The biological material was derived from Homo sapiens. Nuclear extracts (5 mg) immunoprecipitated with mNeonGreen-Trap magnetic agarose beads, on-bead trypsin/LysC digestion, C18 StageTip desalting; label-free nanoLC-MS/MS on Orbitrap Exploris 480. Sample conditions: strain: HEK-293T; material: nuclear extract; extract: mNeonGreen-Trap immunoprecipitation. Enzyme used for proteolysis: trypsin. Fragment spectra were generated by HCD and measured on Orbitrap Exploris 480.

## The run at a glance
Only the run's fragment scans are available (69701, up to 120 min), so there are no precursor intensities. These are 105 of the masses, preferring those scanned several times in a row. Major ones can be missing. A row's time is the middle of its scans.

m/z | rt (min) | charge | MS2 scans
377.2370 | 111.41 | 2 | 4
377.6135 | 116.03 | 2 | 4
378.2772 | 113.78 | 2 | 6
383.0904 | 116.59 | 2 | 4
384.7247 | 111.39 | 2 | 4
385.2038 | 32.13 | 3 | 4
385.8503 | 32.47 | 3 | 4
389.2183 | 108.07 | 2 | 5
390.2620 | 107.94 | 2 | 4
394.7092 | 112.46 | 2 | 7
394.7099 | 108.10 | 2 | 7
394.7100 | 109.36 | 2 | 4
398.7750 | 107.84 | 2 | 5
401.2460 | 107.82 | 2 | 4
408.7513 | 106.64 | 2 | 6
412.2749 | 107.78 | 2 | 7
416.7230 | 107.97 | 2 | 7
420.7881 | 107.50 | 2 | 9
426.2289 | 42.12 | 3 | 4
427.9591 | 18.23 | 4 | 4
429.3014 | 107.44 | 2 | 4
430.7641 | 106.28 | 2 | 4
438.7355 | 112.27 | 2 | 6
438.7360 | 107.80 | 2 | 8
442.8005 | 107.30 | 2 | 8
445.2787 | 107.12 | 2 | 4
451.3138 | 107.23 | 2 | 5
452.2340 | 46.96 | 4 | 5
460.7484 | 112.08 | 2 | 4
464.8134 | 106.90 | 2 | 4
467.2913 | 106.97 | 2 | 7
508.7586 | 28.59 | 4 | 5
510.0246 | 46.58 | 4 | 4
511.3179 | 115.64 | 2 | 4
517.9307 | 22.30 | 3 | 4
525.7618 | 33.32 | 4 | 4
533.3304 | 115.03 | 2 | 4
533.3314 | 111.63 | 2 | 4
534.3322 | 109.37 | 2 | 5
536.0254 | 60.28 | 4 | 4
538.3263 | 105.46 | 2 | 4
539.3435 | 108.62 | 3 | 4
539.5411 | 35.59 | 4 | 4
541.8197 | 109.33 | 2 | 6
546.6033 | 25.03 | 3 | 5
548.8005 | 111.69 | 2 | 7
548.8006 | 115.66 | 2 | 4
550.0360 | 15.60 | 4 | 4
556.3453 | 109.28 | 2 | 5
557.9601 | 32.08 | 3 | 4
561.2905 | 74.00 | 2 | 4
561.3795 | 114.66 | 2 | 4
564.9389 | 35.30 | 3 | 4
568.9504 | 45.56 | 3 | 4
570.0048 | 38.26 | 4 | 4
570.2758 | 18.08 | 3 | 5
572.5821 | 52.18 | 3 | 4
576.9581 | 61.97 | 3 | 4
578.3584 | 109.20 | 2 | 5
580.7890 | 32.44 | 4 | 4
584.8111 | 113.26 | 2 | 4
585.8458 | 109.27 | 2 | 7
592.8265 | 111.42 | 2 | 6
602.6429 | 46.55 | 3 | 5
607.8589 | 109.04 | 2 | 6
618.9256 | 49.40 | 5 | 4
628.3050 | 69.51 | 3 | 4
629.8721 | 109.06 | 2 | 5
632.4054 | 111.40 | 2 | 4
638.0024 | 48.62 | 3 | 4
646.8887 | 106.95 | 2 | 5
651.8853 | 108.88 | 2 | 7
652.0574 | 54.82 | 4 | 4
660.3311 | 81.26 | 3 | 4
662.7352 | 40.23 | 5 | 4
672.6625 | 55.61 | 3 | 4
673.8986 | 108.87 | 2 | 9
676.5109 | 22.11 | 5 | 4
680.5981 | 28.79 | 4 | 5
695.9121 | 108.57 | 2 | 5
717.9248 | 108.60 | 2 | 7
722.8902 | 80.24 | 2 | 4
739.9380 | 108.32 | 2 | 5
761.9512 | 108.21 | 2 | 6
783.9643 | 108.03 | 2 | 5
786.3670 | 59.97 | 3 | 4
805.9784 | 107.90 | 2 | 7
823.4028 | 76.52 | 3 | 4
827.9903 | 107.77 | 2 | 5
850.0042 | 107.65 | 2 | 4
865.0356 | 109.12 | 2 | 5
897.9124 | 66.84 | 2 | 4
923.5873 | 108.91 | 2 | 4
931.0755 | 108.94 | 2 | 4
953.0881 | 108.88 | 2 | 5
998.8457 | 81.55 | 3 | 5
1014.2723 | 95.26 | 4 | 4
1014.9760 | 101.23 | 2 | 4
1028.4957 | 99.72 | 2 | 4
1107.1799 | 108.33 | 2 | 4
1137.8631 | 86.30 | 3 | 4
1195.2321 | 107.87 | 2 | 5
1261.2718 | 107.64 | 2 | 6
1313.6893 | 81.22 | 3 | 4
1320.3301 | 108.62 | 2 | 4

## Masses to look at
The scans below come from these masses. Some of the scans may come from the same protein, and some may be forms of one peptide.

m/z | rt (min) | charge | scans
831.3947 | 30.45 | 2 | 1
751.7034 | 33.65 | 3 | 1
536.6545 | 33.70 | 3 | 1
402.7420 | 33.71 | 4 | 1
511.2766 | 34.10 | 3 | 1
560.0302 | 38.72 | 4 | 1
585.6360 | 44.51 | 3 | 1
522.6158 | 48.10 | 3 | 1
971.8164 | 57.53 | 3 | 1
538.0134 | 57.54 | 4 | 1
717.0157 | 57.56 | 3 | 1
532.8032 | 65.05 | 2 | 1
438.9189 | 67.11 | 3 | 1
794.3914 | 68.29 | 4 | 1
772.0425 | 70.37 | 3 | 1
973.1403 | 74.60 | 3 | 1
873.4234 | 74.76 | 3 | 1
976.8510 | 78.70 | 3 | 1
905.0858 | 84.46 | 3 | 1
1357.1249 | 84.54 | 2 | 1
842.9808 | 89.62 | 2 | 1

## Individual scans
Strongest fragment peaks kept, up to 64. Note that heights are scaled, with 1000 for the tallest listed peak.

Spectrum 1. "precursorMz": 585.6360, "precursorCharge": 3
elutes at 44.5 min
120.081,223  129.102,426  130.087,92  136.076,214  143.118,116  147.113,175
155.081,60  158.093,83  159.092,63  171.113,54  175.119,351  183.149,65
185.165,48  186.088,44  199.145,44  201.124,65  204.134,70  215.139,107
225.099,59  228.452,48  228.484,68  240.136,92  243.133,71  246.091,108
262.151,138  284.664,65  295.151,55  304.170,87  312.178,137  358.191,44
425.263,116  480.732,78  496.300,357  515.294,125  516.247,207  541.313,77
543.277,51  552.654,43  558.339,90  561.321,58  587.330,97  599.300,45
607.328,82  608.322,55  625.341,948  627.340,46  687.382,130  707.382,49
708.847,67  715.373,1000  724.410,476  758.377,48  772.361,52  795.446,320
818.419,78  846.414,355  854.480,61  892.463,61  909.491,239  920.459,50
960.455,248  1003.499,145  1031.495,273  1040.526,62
Peptide matches:
  RGLSTAEMNAVEAIHR, 99%
What each peak is: int(GL-CO) = 143.118, y1-NH3 = 158.093, int(GL) = 171.113, y1 = 175.119, int(NA) = 186.088, int(LS) = 201.124, int(MN) = 246.091, b6-H2O++ = 284.664, y2-NH3 = 295.151, y5-H2O++ = 304.170, y2 = 312.178, b7++ = 358.191, y3 = 425.263, b9++ = 480.732, y4 = 496.300, b5 = 515.294, b10++ = 516.247, y5-H2O = 607.328, y5-NH3 = 608.322, y5 = 625.341, a7 = 687.382, y6-NH3 = 707.382, b7 = 715.373, y6 = 724.410, y7 = 795.446, a8 = 818.419, b8 = 846.414, y8-NH3 = 892.463, y8 = 909.491, b9 = 960.455, a10 = 1003.499, b10 = 1031.495, y9 = 1040.526

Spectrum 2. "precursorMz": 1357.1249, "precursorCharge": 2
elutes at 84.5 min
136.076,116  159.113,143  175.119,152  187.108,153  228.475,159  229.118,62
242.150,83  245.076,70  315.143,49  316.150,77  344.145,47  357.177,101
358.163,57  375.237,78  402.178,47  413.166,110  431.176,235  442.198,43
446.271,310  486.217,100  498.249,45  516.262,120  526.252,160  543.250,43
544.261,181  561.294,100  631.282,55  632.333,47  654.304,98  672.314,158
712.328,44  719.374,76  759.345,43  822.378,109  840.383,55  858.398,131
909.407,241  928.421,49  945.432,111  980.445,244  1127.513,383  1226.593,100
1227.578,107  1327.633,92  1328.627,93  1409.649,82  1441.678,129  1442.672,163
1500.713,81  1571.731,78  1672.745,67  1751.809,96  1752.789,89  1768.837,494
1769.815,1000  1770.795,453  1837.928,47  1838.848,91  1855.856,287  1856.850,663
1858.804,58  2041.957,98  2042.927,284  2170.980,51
Peptide matches:
  SVEDLQWSPTENTVFASCSADASIR, 99%
What each peak is: a2 = 159.113, y1 = 175.119, b2 = 187.108, int(VE) = 229.118, int(LQ) = 242.150, int(ED) = 245.076, int(QW) = 315.143, b3 = 316.150, int(VED) = 344.145, int(DLQ) = 357.177, int(EDL) = 358.163, y3 = 375.237, int(QWS) = 402.178, b4-H2O = 413.166, b4 = 431.176, y4 = 446.271, int(EDLQ) = 486.217, a5 = 516.262, b5-H2O = 526.252, b5 = 544.261, y5 = 561.294, y6 = 632.333, b6-H2O = 654.304, b6 = 672.314, y14-H2O++ = 712.328, y7 = 719.374, y8 = 822.378, b7-H2O = 840.383, b7 = 858.398, y9 = 909.407, y18++ = 928.421, b8 = 945.432, y10 = 980.445, y11 = 1127.513, y12 = 1226.593, y13 = 1327.633, y13 M+1 = 1328.627, y14 = 1441.678, y14 M+1 = 1442.672, y17-NH3 = 1751.809, y17 = 1768.837, y18-NH3 = 1838.848, y18 = 1855.856, y19 = 2041.957

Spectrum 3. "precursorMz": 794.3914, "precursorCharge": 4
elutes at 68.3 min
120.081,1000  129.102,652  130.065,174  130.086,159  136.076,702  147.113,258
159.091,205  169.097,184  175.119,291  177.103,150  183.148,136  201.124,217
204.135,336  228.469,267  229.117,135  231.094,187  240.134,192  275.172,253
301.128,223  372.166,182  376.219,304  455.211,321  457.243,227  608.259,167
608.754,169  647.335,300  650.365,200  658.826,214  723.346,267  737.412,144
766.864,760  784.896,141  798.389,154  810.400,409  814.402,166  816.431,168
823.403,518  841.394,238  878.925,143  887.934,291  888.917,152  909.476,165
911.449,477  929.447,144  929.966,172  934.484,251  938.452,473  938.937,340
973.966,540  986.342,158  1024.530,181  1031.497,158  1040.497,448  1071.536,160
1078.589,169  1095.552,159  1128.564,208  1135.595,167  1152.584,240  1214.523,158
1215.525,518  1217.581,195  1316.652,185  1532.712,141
Peptide matches:
  EKAQPLEDLAGFTELSETSGHTQESLTAGK, 99%
What each peak is: imm(F) = 120.081, y1-H2O = 129.102, y1-NH3 = 130.086, y1 = 147.113, int(LS) = 201.124, y2 = 204.135, int(DL) = 229.117, b2-H2O = 240.134, y3 = 275.172, y4 = 376.219, int(PLED) = 455.211, b4 = 457.243, y13++ = 658.826, y14++ = 723.346, y15++ = 766.864, y16-H2O++ = 814.402, y16++ = 823.403, y17-H2O++ = 878.925, y17++ = 887.934, b8 = 911.449, y18-H2O++ = 929.447, b17++ = 929.966, y9 = 934.484, y18++ = 938.452, b9 = 1024.530, y20-H2O++ = 1031.497, y20++ = 1040.497, y10 = 1071.536, y11 = 1128.564, b11 = 1152.584, y13 = 1316.652, y15 = 1532.712

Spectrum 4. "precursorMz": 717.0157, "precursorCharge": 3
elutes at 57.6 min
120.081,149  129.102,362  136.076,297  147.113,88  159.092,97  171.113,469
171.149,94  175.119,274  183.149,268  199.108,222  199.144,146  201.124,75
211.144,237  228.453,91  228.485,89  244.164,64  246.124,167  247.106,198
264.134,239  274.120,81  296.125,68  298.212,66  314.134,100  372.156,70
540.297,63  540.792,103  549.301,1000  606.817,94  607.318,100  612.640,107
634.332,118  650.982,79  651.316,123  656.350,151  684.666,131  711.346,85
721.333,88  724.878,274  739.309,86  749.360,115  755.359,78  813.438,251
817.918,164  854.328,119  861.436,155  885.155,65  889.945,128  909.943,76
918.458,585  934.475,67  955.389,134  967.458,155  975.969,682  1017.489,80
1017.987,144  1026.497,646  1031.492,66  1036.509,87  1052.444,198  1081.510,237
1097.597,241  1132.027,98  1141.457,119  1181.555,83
Peptide matches:
  PTDGGSWHVDQRPFVGHTR, 99%
What each peak is: imm(F) = 120.081, imm(W) = 159.092, a2 = 171.113, y1 = 175.119, b2 = 199.108, int(SW-CO) = 246.124, int(SW) = 274.120, b3-H2O = 296.125, b3 = 314.134, y9-H2O++ = 540.297, y9-NH3++ = 540.792, y9++ = 549.301, y10++ = 606.817, y10++ M+1 = 607.318, y16+++ = 612.640, y17+++ = 650.982, y17+++ M+1 = 651.316, y11++ = 656.350, y18+++ = 684.666, p-NH3+++ = 711.346, y12++ = 724.878, y7 = 813.438, y13++ = 817.918, y14++ = 861.436, y15++ = 889.945, y16-NH3++ = 909.943, y16++ = 918.458, y17-NH3++ = 967.458, y17++ = 975.969, y18-H2O++ = 1017.489, y18-NH3++ = 1017.987, y18++ = 1026.497, b10 = 1052.444, y9 = 1097.597

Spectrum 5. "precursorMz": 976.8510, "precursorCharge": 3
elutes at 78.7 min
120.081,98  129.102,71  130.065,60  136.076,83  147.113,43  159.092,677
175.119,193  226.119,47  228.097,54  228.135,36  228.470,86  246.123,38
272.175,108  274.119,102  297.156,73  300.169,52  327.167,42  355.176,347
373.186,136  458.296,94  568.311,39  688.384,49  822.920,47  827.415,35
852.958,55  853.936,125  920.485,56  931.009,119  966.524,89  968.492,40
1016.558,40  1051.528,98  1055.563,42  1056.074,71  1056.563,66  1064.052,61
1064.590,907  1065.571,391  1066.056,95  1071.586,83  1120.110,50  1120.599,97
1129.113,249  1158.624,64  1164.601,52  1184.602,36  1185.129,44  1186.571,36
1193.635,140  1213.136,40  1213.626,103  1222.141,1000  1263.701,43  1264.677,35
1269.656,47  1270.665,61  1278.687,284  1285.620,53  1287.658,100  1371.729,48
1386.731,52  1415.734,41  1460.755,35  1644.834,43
Peptide matches:
  VSWLGEEPVAGVWSEKGQVEVFALRR, 90%
What each peak is: imm(F) = 120.081, imm(W) = 159.092, y1 = 175.119, int(QV) = 228.135, int(SW-CO) = 246.123, int(WL-CO) = 272.175, int(SW) = 274.119, int(WL) = 300.169, b3-H2O = 355.176, b3 = 373.186, y14++ = 852.958, y16++ = 931.009, y17++ = 966.524, y19-NH3++ = 1056.074, y19++ = 1064.590, y20-H2O++ = 1120.110, y20-NH3++ = 1120.599, y20++ = 1129.113, y21-NH3++ = 1185.129, y21++ = 1193.635, y22-H2O++ = 1213.136, y22-NH3++ = 1213.626, y22++ = 1222.141, y23++ = 1278.687, y24++ = 1371.729

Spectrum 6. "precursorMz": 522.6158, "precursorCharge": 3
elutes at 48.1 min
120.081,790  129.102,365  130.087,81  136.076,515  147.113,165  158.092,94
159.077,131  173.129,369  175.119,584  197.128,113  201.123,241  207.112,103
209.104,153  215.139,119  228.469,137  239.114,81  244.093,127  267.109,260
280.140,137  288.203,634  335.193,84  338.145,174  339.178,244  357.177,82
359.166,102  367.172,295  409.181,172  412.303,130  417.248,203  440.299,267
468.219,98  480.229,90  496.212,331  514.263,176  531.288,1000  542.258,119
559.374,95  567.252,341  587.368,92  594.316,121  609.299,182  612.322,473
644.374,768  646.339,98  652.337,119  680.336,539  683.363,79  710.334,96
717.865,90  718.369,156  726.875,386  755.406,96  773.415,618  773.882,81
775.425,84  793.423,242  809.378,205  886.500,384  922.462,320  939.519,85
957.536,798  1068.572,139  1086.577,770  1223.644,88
Peptide matches:
  ISAAHEALEINEIR, 99%
What each peak is: y1-NH3 = 158.092, int(SA) = 159.077, a2 = 173.129, y1 = 175.119, b2 = 201.123, int(AH) = 209.104, int(HE-CO) = 239.114, int(NE) = 244.093, int(HE) = 267.109, int(AAH) = 280.140, y2 = 288.203, int(AHE) = 338.145, int(EIN) = 357.177, int(SAAH) = 367.172, int(AAHE) = 409.181, y3 = 417.248, y4-NH3 = 514.263, y4 = 531.288, b6 = 609.299, y10++ = 612.322, y5 = 644.374, a7 = 652.337, b7 = 680.336, y12++ = 683.363, y13-H2O++ = 717.865, y13-NH3++ = 718.369, y13++ = 726.875, y6-H2O = 755.406, y6 = 773.415, b8 = 793.423, y7 = 886.500, b9 = 922.462, y8-H2O = 939.519, y8 = 957.536, y9-H2O = 1068.572, y9 = 1086.577, y10 = 1223.644

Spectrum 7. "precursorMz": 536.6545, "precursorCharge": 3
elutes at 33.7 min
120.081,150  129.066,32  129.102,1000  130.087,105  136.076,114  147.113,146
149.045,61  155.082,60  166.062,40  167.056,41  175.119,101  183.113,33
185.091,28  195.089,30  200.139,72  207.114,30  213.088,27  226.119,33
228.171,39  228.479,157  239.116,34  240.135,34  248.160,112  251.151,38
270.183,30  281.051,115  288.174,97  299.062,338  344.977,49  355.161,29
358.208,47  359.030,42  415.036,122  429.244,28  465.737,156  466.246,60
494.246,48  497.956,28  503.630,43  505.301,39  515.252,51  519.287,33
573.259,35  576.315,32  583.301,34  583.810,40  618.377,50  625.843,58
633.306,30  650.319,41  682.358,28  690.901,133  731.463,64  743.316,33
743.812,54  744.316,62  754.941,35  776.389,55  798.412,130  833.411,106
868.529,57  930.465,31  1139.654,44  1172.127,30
Peptide matches:
  VKLQDGVHIIKETK, 99%
What each peak is: y1-H2O = 129.102, y1-NH3 = 130.087, y1 = 147.113, b2 = 228.171, y2 = 248.160, y13+++ = 503.630, y4 = 505.301, y5 = 618.377, y11-NH3++ = 625.843, y12++ = 690.901, y6 = 731.463, y13++ = 754.941, y7 = 868.529, y10 = 1139.654

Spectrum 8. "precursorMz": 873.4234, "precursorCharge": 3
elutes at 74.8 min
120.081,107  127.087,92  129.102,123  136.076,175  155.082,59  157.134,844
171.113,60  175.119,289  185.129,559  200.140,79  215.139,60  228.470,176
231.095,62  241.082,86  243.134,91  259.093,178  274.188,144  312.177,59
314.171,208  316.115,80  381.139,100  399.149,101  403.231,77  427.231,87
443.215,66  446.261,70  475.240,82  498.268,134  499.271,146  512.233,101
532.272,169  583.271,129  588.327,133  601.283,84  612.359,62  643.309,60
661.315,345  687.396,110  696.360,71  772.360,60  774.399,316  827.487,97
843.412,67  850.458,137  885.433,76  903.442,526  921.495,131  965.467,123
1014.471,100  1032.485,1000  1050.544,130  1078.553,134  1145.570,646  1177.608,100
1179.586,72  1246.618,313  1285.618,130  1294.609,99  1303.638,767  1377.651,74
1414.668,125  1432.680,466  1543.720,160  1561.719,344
Peptide matches:
  GPPLREGEELVM(+15.99)DEEAYVLYHR, 99%
What each peak is: a2 = 127.087, imm(Y) = 136.076, b2 = 155.082, y1 = 175.119, y2 = 312.177, y3 = 475.240, y4 = 588.327, y5 = 687.396, y6 = 850.458, y7 = 921.495, b9 = 965.467, y8 = 1050.544, b10 = 1078.553, y9 = 1179.586, y10 = 1294.609, y11-CH4SO = 1377.651

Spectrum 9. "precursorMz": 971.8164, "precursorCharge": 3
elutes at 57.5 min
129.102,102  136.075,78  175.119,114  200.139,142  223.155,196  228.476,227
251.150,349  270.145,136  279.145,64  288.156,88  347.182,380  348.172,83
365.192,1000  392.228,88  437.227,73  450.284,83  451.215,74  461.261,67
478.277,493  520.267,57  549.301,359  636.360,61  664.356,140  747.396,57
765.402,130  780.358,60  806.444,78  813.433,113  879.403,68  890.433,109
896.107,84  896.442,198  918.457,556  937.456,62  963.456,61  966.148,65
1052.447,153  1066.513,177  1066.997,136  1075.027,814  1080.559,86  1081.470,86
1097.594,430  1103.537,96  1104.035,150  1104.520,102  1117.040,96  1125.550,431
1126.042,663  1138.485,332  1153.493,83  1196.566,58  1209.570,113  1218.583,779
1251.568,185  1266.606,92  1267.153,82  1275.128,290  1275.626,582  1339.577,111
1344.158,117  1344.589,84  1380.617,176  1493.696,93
Against scan 4, this peptide measures about 764.40 Da heavier. Shared peaks include scan 4's y1, y7, y9, y9++ and y16++.
Peptide matches:
  NIHLWTPTDGGSWHVDQRPFVGHTR, 90%
What each peak is: y1 = 175.119, a2 = 200.139, int(IH-CO) = 223.155, int(IH) = 251.150, b3-H2O = 347.182, b3 = 365.192, int(HLW) = 437.227, a4 = 450.284, b4 = 478.277, y9++ = 549.301, a5 = 636.360, b5 = 664.356, b6-H2O = 747.396, b6 = 765.402, y7 = 813.433, y23+++ = 896.107, y23+++ M+1 = 896.442, y16++ = 918.457, p-NH3+++ = 966.148, y19-NH3++ = 1066.513, y19++ = 1075.027, y9-NH3 = 1080.559, y9 = 1097.594, y20-NH3++ = 1117.040, y20++ = 1125.550, y20++ M+1 = 1126.042, y21-H2O++ = 1209.570, y21++ = 1218.583, y22-NH3++ = 1266.606, y22++ = 1275.128, y22++ M+1 = 1275.626

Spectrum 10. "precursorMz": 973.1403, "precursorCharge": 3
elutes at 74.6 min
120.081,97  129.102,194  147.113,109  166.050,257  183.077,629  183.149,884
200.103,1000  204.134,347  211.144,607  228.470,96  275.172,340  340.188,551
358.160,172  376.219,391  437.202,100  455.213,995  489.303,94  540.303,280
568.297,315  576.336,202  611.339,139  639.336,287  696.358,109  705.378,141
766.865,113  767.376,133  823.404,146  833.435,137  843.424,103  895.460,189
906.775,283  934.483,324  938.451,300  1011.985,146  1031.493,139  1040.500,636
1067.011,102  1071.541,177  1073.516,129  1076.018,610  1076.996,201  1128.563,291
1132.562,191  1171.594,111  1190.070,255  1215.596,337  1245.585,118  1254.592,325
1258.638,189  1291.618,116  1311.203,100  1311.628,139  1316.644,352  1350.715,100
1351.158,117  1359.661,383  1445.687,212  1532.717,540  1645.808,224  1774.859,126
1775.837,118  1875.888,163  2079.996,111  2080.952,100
Against scan 3, the neutral mass is about 257.14 Da lighter. Recurring here: that scan's y10, y11, y13, y15, y15++, y16++, y18++ and y20++. Shifted by that mass: that scan's b4 to 200.103 (b2 here), b11 to 895.460 (b9 here).
Peptide matches:
  AQPLEDLAGFTELSETSGHTQESLTAGK, 99%
What each peak is: imm(F) = 120.081, y1-H2O = 129.102, y1 = 147.113, b2-NH3 = 183.077, int(PL-CO) = 183.149, b2 = 200.103, y2 = 204.134, int(PL) = 211.144, y3 = 275.172, int(PLE) = 340.188, int(LED) = 358.160, y4 = 376.219, int(PLED) = 455.213, y5 = 489.303, int(PLEDL) = 568.297, y6 = 576.336, int(PLEDLA) = 639.336, y7 = 705.378, y15++ = 766.865, y16++ = 823.404, y8 = 833.435, b9 = 895.460, y26+++ = 906.775, y9 = 934.483, y18++ = 938.451, y19++ = 1011.985, y20-H2O++ = 1031.493, y20++ = 1040.500, y21-H2O++ = 1067.011, y10 = 1071.541, y21++ = 1076.018, y11 = 1128.563, y22++ = 1132.562, y23++ = 1190.070, y12 = 1215.596, y24-H2O++ = 1245.585, y24++ = 1254.592, y13 = 1316.644, y26-NH3++ = 1351.158, y26++ = 1359.661, y14 = 1445.687, y15 = 1532.717, y16 = 1645.808, y17 = 1774.859, y18 = 1875.888, y20 = 2079.996

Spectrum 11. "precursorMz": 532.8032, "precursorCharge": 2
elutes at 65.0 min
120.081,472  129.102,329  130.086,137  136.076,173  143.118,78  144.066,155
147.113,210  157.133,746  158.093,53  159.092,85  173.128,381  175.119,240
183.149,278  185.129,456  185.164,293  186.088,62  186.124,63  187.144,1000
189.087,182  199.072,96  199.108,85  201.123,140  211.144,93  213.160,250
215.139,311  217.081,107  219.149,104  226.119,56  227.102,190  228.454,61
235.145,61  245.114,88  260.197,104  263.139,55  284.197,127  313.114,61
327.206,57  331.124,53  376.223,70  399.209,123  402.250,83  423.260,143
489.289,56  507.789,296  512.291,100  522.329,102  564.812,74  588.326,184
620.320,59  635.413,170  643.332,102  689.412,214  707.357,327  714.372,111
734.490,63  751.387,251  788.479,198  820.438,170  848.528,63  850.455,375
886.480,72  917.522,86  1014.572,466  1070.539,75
Peptide matches:
  DTNVLVYIK, 90%
What each peak is: y1-H2O = 129.102, y1-NH3 = 130.086, imm(Y) = 136.076, y1 = 147.113, a2 = 189.087, b2-H2O = 199.072, b2 = 217.081, y2 = 260.197, b3-H2O = 313.114, b3 = 331.124, y3 = 423.260, y4 = 522.329, y5 = 635.413, y7 = 848.528
Probable co-eluting peptide: TLPLTGSTFHDQIAMLSHR (4+, m/z 532.03): y1 = 175.119, b2 = 215.139, y3 = 399.209, y4 = 512.291, y5 = 643.332, y6 = 714.372, y9 = 1070.539

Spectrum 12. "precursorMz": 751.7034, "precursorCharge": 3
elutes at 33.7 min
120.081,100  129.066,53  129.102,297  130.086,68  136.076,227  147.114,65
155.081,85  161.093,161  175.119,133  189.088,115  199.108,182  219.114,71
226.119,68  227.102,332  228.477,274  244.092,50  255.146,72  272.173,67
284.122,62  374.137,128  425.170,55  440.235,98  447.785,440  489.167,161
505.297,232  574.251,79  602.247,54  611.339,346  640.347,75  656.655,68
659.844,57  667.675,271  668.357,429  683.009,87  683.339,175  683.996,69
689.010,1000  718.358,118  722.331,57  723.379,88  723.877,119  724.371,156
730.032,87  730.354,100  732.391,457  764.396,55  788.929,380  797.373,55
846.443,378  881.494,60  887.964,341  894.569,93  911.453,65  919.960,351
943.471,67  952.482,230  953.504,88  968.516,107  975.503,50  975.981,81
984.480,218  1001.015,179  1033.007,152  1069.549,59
Peptide matches:
  TSPEM(+15.99)DIQNPDDGARKPIPR, 99%
What each peak is: int(GA) = 129.066, a2 = 161.093, y1 = 175.119, b2 = 189.088, int(PE-CO) = 199.108, int(PE) = 227.102, int(DGA) = 244.092, y2-NH3 = 255.146, y2 = 272.173, int(PEM(+15.99)) = 374.137, y8++ = 447.785, int(PEM(+15.99)D) = 489.167, y9++ = 505.297, int(PEM(+15.99)DI) = 602.247, y11++ = 611.339, y17+++ = 656.655, y12-NH3++ = 659.844, y12++ = 668.357, y18+++ = 689.010, y13-H2O++ = 723.379, y13-NH3++ = 723.877, y13++ = 732.391, y14++ = 788.929, y15++ = 846.443, y16-CH4SO++ = 887.964, y8 = 894.569, y16-NH3++ = 911.453, y16++ = 919.960, y17-CH4SO++ = 952.482, y17-NH3++ = 975.981, y17++ = 984.480, y18-CH4SO++ = 1001.015, y18++ = 1033.007

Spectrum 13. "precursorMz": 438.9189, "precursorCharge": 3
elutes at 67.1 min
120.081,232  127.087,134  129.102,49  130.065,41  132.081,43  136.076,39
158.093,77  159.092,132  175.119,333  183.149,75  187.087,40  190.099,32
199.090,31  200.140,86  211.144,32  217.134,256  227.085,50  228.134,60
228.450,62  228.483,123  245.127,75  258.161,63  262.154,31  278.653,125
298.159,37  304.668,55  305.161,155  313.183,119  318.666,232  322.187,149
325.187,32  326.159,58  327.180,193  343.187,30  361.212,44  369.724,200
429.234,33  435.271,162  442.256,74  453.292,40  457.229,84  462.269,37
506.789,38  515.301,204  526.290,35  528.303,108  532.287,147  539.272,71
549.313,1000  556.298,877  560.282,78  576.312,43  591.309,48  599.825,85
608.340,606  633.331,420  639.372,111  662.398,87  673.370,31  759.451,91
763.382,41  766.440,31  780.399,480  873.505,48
Peptide matches:
  VWRNPLNLFR, 99%
What each peak is: imm(F) = 120.081, y1-NH3 = 158.093, imm(W) = 159.092, y1 = 175.119, int(PL-CO) = 183.149, int(LN-CO) = 200.140, int(PL) = 211.144, int(LN) = 228.134, a2 = 258.161, b4++ = 278.653, y2-NH3 = 305.161, b5-NH3++ = 318.666, y2 = 322.187, int(NPL) = 325.187, b5++ = 327.180, int(WR) = 343.187, y3 = 435.271, b3 = 442.256, int(WRN) = 457.229, y8-NH3++ = 506.789, y8++ = 515.301, a4 = 528.303, y4-NH3 = 532.287, b4-NH3 = 539.272, y4 = 549.313, b4 = 556.298, y9-NH3++ = 599.825, y9++ = 608.340, y5 = 662.398, y6 = 759.451, b6 = 766.440

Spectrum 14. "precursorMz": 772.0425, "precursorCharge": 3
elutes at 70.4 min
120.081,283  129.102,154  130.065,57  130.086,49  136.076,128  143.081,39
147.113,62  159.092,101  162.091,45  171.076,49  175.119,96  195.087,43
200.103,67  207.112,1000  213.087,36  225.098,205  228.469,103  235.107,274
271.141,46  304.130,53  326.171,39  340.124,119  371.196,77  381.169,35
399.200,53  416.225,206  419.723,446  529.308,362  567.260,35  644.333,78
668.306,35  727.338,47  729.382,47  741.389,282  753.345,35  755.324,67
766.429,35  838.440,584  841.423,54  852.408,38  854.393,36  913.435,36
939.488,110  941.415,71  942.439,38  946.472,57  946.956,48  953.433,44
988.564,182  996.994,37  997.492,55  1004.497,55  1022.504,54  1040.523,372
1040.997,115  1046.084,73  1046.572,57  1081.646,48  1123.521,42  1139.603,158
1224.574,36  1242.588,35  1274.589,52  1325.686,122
Peptide matches:
  SFSTGSDLGHWVTTPPDIPGSR, 99%
What each peak is: imm(F) = 120.081, imm(W) = 159.092, y1 = 175.119, int(GH) = 195.087, y4-NH3++ = 200.103, a2 = 207.112, int(PD) = 213.087, b2 = 235.107, b3-H2O = 304.130, int(PDI) = 326.171, y7++ = 371.196, int(GHW) = 381.169, y4-NH3 = 399.200, y4 = 416.225, y8++ = 419.723, y5 = 529.308, y6 = 644.333, y7 = 741.389, y8 = 838.440, y9 = 939.488, y18++ = 946.472, y19++ = 996.994, y19++ M+1 = 997.492, y10 = 1040.523, y11 = 1139.603, b12 = 1274.589, y12 = 1325.686

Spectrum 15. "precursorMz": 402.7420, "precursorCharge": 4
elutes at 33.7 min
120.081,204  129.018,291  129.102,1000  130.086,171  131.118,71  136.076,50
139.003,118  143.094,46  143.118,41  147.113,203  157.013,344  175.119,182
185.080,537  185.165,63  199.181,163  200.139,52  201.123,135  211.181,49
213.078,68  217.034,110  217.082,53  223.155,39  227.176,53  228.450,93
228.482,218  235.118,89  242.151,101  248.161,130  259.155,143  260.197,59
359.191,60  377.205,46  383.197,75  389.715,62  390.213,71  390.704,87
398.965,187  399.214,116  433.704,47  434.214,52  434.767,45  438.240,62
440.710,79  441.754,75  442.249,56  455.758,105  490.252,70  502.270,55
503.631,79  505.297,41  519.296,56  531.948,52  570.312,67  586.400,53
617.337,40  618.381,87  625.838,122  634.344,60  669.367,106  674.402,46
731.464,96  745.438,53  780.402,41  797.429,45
The same neutral mass as scan 7, at another charge and at about the same time. Recurring here: scan 7's y1, y2, y4, y5, y6 and y13+++.
Peptide matches:
  VKLQDGVHIIKETK, 99%
What each peak is: y1-H2O = 129.102, y1-NH3 = 130.086, y1 = 147.113, y2 = 248.161, y3-H2O = 359.191, y3 = 377.205, y7++ = 434.767, y13+++ = 503.631, y4 = 505.297, y5 = 618.381, y11-NH3++ = 625.838, y11++ = 634.344, y6 = 731.464

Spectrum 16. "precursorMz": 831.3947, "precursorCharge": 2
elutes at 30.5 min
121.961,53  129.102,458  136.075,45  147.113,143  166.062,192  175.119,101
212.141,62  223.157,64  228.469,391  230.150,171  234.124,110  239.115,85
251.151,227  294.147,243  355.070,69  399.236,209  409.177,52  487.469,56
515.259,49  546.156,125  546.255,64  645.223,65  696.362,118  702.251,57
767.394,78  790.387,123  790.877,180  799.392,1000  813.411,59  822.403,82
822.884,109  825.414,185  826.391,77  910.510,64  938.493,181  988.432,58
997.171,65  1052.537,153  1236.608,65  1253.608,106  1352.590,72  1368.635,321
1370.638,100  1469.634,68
Peptide matches:
  RIEPAEELNSNDM(+15.99)K, 99%
What each peak is: y1-H2O = 129.102, y1 = 147.113, y2-CH4SO = 230.150, y2 = 294.147, b3 = 399.236, y3 = 409.177, y5-CH4SO = 546.255, b6 = 696.362, p-CH4SO++ = 799.392, p-H2O++ = 822.403, p-NH3++ = 822.884, b7 = 825.414, b8 = 938.493, b9 = 1052.537, b11-NH3 = 1236.608, b11 = 1253.608, b12 = 1368.635

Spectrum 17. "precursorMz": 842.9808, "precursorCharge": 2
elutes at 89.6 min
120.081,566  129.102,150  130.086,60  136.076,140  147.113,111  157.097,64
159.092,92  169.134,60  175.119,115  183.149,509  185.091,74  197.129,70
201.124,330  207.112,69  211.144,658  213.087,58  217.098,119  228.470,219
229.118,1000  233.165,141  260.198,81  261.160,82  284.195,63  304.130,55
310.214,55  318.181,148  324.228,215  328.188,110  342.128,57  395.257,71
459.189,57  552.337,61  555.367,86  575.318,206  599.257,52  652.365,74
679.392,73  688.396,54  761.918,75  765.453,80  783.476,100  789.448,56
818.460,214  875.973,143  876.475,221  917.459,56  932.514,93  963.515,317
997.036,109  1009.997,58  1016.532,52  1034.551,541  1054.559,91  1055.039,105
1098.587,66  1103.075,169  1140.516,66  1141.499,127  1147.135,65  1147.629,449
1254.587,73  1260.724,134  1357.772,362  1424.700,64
Peptide matches:
  VEVPLIASSTIWEIK, 99%
What each peak is: y1-H2O = 129.102, y1-NH3 = 130.086, y1 = 147.113, imm(W) = 159.092, int(VP-CO) = 169.134, int(PL-CO) = 183.149, int(VP) = 197.129, a2 = 201.124, int(PL) = 211.144, b2 = 229.118, y2 = 260.198, int(VPL) = 310.214, int(PLI) = 324.228, b3 = 328.188, y4 = 575.318, y12++ = 679.392, y5 = 688.396, y6 = 789.448, y7 = 876.475, y8 = 963.515, y9-H2O = 1016.532, y9 = 1034.551, y10 = 1147.629, y11 = 1260.724, y12 = 1357.772

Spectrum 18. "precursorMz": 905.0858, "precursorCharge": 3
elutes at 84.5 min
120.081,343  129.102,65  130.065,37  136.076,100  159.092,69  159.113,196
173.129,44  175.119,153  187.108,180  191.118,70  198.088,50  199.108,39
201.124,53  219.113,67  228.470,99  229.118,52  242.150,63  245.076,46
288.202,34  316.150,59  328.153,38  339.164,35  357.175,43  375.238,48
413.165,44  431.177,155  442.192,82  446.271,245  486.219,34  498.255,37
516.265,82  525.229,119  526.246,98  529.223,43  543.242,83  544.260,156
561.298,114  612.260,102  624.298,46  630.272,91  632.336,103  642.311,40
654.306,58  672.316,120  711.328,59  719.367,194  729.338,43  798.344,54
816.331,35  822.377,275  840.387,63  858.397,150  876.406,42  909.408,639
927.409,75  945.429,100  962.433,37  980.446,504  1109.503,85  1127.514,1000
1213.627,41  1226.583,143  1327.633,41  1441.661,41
Same neutral mass as scan 2, at another charge and at about the same time. Recurring here: scan 2's y7, y8, y9, y10, y11, y12, y13 and y14.
Peptide matches:
  SVEDLQWSPTENTVFASCSADASIR, 99%
What each peak is: imm(F) = 120.081, imm(W) = 159.092, a2 = 159.113, int(TV-CO) = 173.129, y1 = 175.119, b2 = 187.108, int(FA-CO) = 191.118, int(PT) = 199.108, int(TV) = 201.124, int(FA) = 219.113, int(VE) = 229.118, int(LQ) = 242.150, int(ED) = 245.076, y2 = 288.202, b3 = 316.150, int(DLQ) = 357.175, y3 = 375.238, b4-H2O = 413.165, b4 = 431.177, int(PTEN) = 442.192, y4 = 446.271, int(EDLQ) = 486.219, a5 = 516.265, b5-H2O = 526.246, int(PTENT) = 543.242, b5 = 544.260, y5 = 561.298, y6 = 632.336, int(PTENTV) = 642.311, b6-H2O = 654.306, b6 = 672.316, y7 = 719.367, y8 = 822.377, b7-H2O = 840.387, b7 = 858.397, y17-NH3++ = 876.406, y9 = 909.408, b8 = 945.429, y10-H2O = 962.433, y10 = 980.446, y11-H2O = 1109.503, y11 = 1127.514, y12 = 1226.583, y13 = 1327.633, y14 = 1441.661

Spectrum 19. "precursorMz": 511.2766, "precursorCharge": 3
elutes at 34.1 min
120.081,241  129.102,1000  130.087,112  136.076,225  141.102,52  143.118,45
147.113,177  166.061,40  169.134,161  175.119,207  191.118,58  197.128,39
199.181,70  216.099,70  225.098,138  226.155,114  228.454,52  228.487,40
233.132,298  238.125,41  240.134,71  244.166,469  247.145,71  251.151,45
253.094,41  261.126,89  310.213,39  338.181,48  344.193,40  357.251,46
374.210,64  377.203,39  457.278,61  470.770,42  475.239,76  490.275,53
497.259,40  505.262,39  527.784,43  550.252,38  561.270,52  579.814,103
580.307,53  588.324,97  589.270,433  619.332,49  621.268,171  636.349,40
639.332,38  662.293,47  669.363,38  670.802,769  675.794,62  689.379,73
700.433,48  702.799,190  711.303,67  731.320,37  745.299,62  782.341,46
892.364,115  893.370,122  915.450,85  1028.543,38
Peptide matches:
  M(+15.99)LLSQNESQKIPK, 99%
What each peak is: y1-H2O = 129.102, y1-NH3 = 130.087, y1 = 147.113, b2-CH4SO = 197.128, y2-H2O = 226.155, a2 = 233.132, y2 = 244.166, b2 = 261.126, b3-CH4SO = 310.213, y3 = 357.251, b3 = 374.210, y9-NH3++ = 527.784, y10++ = 579.814, y11++ = 636.349, y6 = 700.433

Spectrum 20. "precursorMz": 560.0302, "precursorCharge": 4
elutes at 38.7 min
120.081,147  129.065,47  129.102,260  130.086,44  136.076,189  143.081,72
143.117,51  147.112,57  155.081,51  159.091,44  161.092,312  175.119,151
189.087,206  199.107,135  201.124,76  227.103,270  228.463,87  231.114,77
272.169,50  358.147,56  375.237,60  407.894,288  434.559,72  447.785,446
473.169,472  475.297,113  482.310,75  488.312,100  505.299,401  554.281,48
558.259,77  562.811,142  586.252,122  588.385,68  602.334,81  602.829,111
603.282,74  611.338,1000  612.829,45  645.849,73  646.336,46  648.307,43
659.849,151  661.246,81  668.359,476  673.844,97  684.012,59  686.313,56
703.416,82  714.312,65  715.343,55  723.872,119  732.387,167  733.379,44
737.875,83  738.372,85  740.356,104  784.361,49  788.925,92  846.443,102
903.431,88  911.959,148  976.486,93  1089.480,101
Relative to scan 12, the neutral mass is about 16.00 Da lighter. The peaks in common include scan 12's y2, y8++, y9++, y11++, y12++, y13++, y14++ and y15++. Shifted by that mass, divided by the ion's charge: scan 12's y16++ to 911.959, y17++ to 976.486.
Peptide matches:
  TSPEMDIQNPDDGARKPIPR, 99%
What each peak is: int(GA) = 129.065, a2 = 161.092, y1 = 175.119, b2 = 189.087, int(PE-CO) = 199.107, int(PE) = 227.103, y2 = 272.169, y11+++ = 407.894, y8++ = 447.785, int(PEMD) = 473.169, y4 = 482.310, y9++ = 505.299, y10++ = 562.811, int(PEMDI) = 586.252, y11-H2O++ = 602.334, y11-NH3++ = 602.829, y11++ = 611.338, y12-NH3++ = 659.849, b6 = 661.246, y12++ = 668.359, int(PEMDIQ) = 714.312, y13-NH3++ = 723.872, y13++ = 732.387, y14++ = 788.925, y15++ = 846.443, y16++ = 911.959, y17++ = 976.486

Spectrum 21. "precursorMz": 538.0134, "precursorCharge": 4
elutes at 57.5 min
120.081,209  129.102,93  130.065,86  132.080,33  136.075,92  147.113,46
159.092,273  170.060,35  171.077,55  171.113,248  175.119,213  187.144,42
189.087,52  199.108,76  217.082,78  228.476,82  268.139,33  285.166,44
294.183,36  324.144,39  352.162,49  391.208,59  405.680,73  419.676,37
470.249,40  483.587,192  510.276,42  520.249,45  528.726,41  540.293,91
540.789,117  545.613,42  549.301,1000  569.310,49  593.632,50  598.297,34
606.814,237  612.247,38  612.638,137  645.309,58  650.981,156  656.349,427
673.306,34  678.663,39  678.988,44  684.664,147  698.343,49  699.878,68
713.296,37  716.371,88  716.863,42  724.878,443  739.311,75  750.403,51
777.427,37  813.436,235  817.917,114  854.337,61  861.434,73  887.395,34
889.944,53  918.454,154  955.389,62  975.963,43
The same neutral mass as scan 4, in a different charge state and at about the same time. Recurring here: that scan's y13++, y14++, y15++, y16++, y16+++, y17++, y17+++ and y18+++.
Peptide matches:
  PTDGGSWHVDQRPFVGHTR, 99%
What each peak is: imm(F) = 120.081, imm(W) = 159.092, a2 = 171.113, y1 = 175.119, int(TD-CO) = 189.087, b2 = 199.108, int(TD) = 217.082, int(QR) = 285.166, int(WH) = 324.144, int(HVD) = 352.162, b8++ = 419.676, y4 = 470.249, y12+++ = 483.587, y9-H2O++ = 540.293, y9-NH3++ = 540.789, y13+++ = 545.613, y9++ = 549.301, y5 = 569.310, y15+++ = 593.632, y10-NH3++ = 598.297, y10++ = 606.814, y16+++ = 612.638, y17+++ = 650.981, y11++ = 656.349, y18+++ = 684.664, y12++ = 724.878, y7 = 813.436, y13++ = 817.917, y14++ = 861.434, y15++ = 889.944, y16++ = 918.454, y17++ = 975.963

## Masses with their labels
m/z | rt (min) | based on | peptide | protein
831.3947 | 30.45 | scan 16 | RIEPAEELNSNDM(+15.99)K | MKI67
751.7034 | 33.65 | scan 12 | TSPEM(+15.99)DIQNPDDGARKPIPR | MKI67
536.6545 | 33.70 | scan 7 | VKLQDGVHIIKETK | UTP11
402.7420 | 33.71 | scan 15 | VKLQDGVHIIKETK | UTP11
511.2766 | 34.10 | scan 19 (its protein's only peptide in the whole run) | M(+15.99)LLSQNESQKIPK | C18orf21 (rests on one peptide)
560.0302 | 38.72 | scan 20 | TSPEMDIQNPDDGARKPIPR | MKI67
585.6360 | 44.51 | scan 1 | RGLSTAEMNAVEAIHR | ST7
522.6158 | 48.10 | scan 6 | ISAAHEALEINEIR | ST7
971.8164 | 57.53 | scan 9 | NIHLWTPTDGGSWHVDQRPFVGHTR | GRWD1
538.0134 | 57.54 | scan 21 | PTDGGSWHVDQRPFVGHTR | GRWD1
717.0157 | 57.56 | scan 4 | PTDGGSWHVDQRPFVGHTR | GRWD1
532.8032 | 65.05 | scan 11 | DTNVLVYIK | ST7 (or a close relative)
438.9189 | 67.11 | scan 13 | VWRNPLNLFR | ST7 (or a close relative)
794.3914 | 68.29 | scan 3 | EKAQPLEDLAGFTELSETSGHTQESLTAGK | MKI67
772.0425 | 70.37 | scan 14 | SFSTGSDLGHWVTTPPDIPGSR | SLC25A46
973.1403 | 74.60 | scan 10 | AQPLEDLAGFTELSETSGHTQESLTAGK | MKI67
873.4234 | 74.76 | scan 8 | GPPLREGEELVM(+15.99)DEEAYVLYHR | GRWD1
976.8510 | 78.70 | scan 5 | VSWLGEEPVAGVWSEKGQVEVFALRR | GRWD1
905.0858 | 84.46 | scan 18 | SVEDLQWSPTENTVFASCSADASIR | GRWD1
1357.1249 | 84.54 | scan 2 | SVEDLQWSPTENTVFASCSADASIR | GRWD1
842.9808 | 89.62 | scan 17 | VEVPLIASSTIWEIK | ST7

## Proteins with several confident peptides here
- Scans 1, 6, 11, 13 and 17: 5 peptides of Suppressor of tumorigenicity 7 protein (ST7, Q9NRC1). These scans cover residues 135-144, 203-216, 219-233, 291-299 and 393-408 of its 585 residues. 2 of the peptides could also come from a close relative.
- Scans 2, 4, 5, 8, 9, 18 and 21: 5 peptides of Glutamate-rich WD repeat-containing protein 1 (GRWD1, Q9BQ67). These scans cover residues 38-59, 157-182 and 238-287 of its 446 residues.
- Scans 3, 10, 12, 16 and 20: 4 peptides of Proliferation marker protein Ki-67 (MKI67, P46013). These scans cover residues 2671-2700, 3058-3071 and 3127-3146 of its 3256 residues.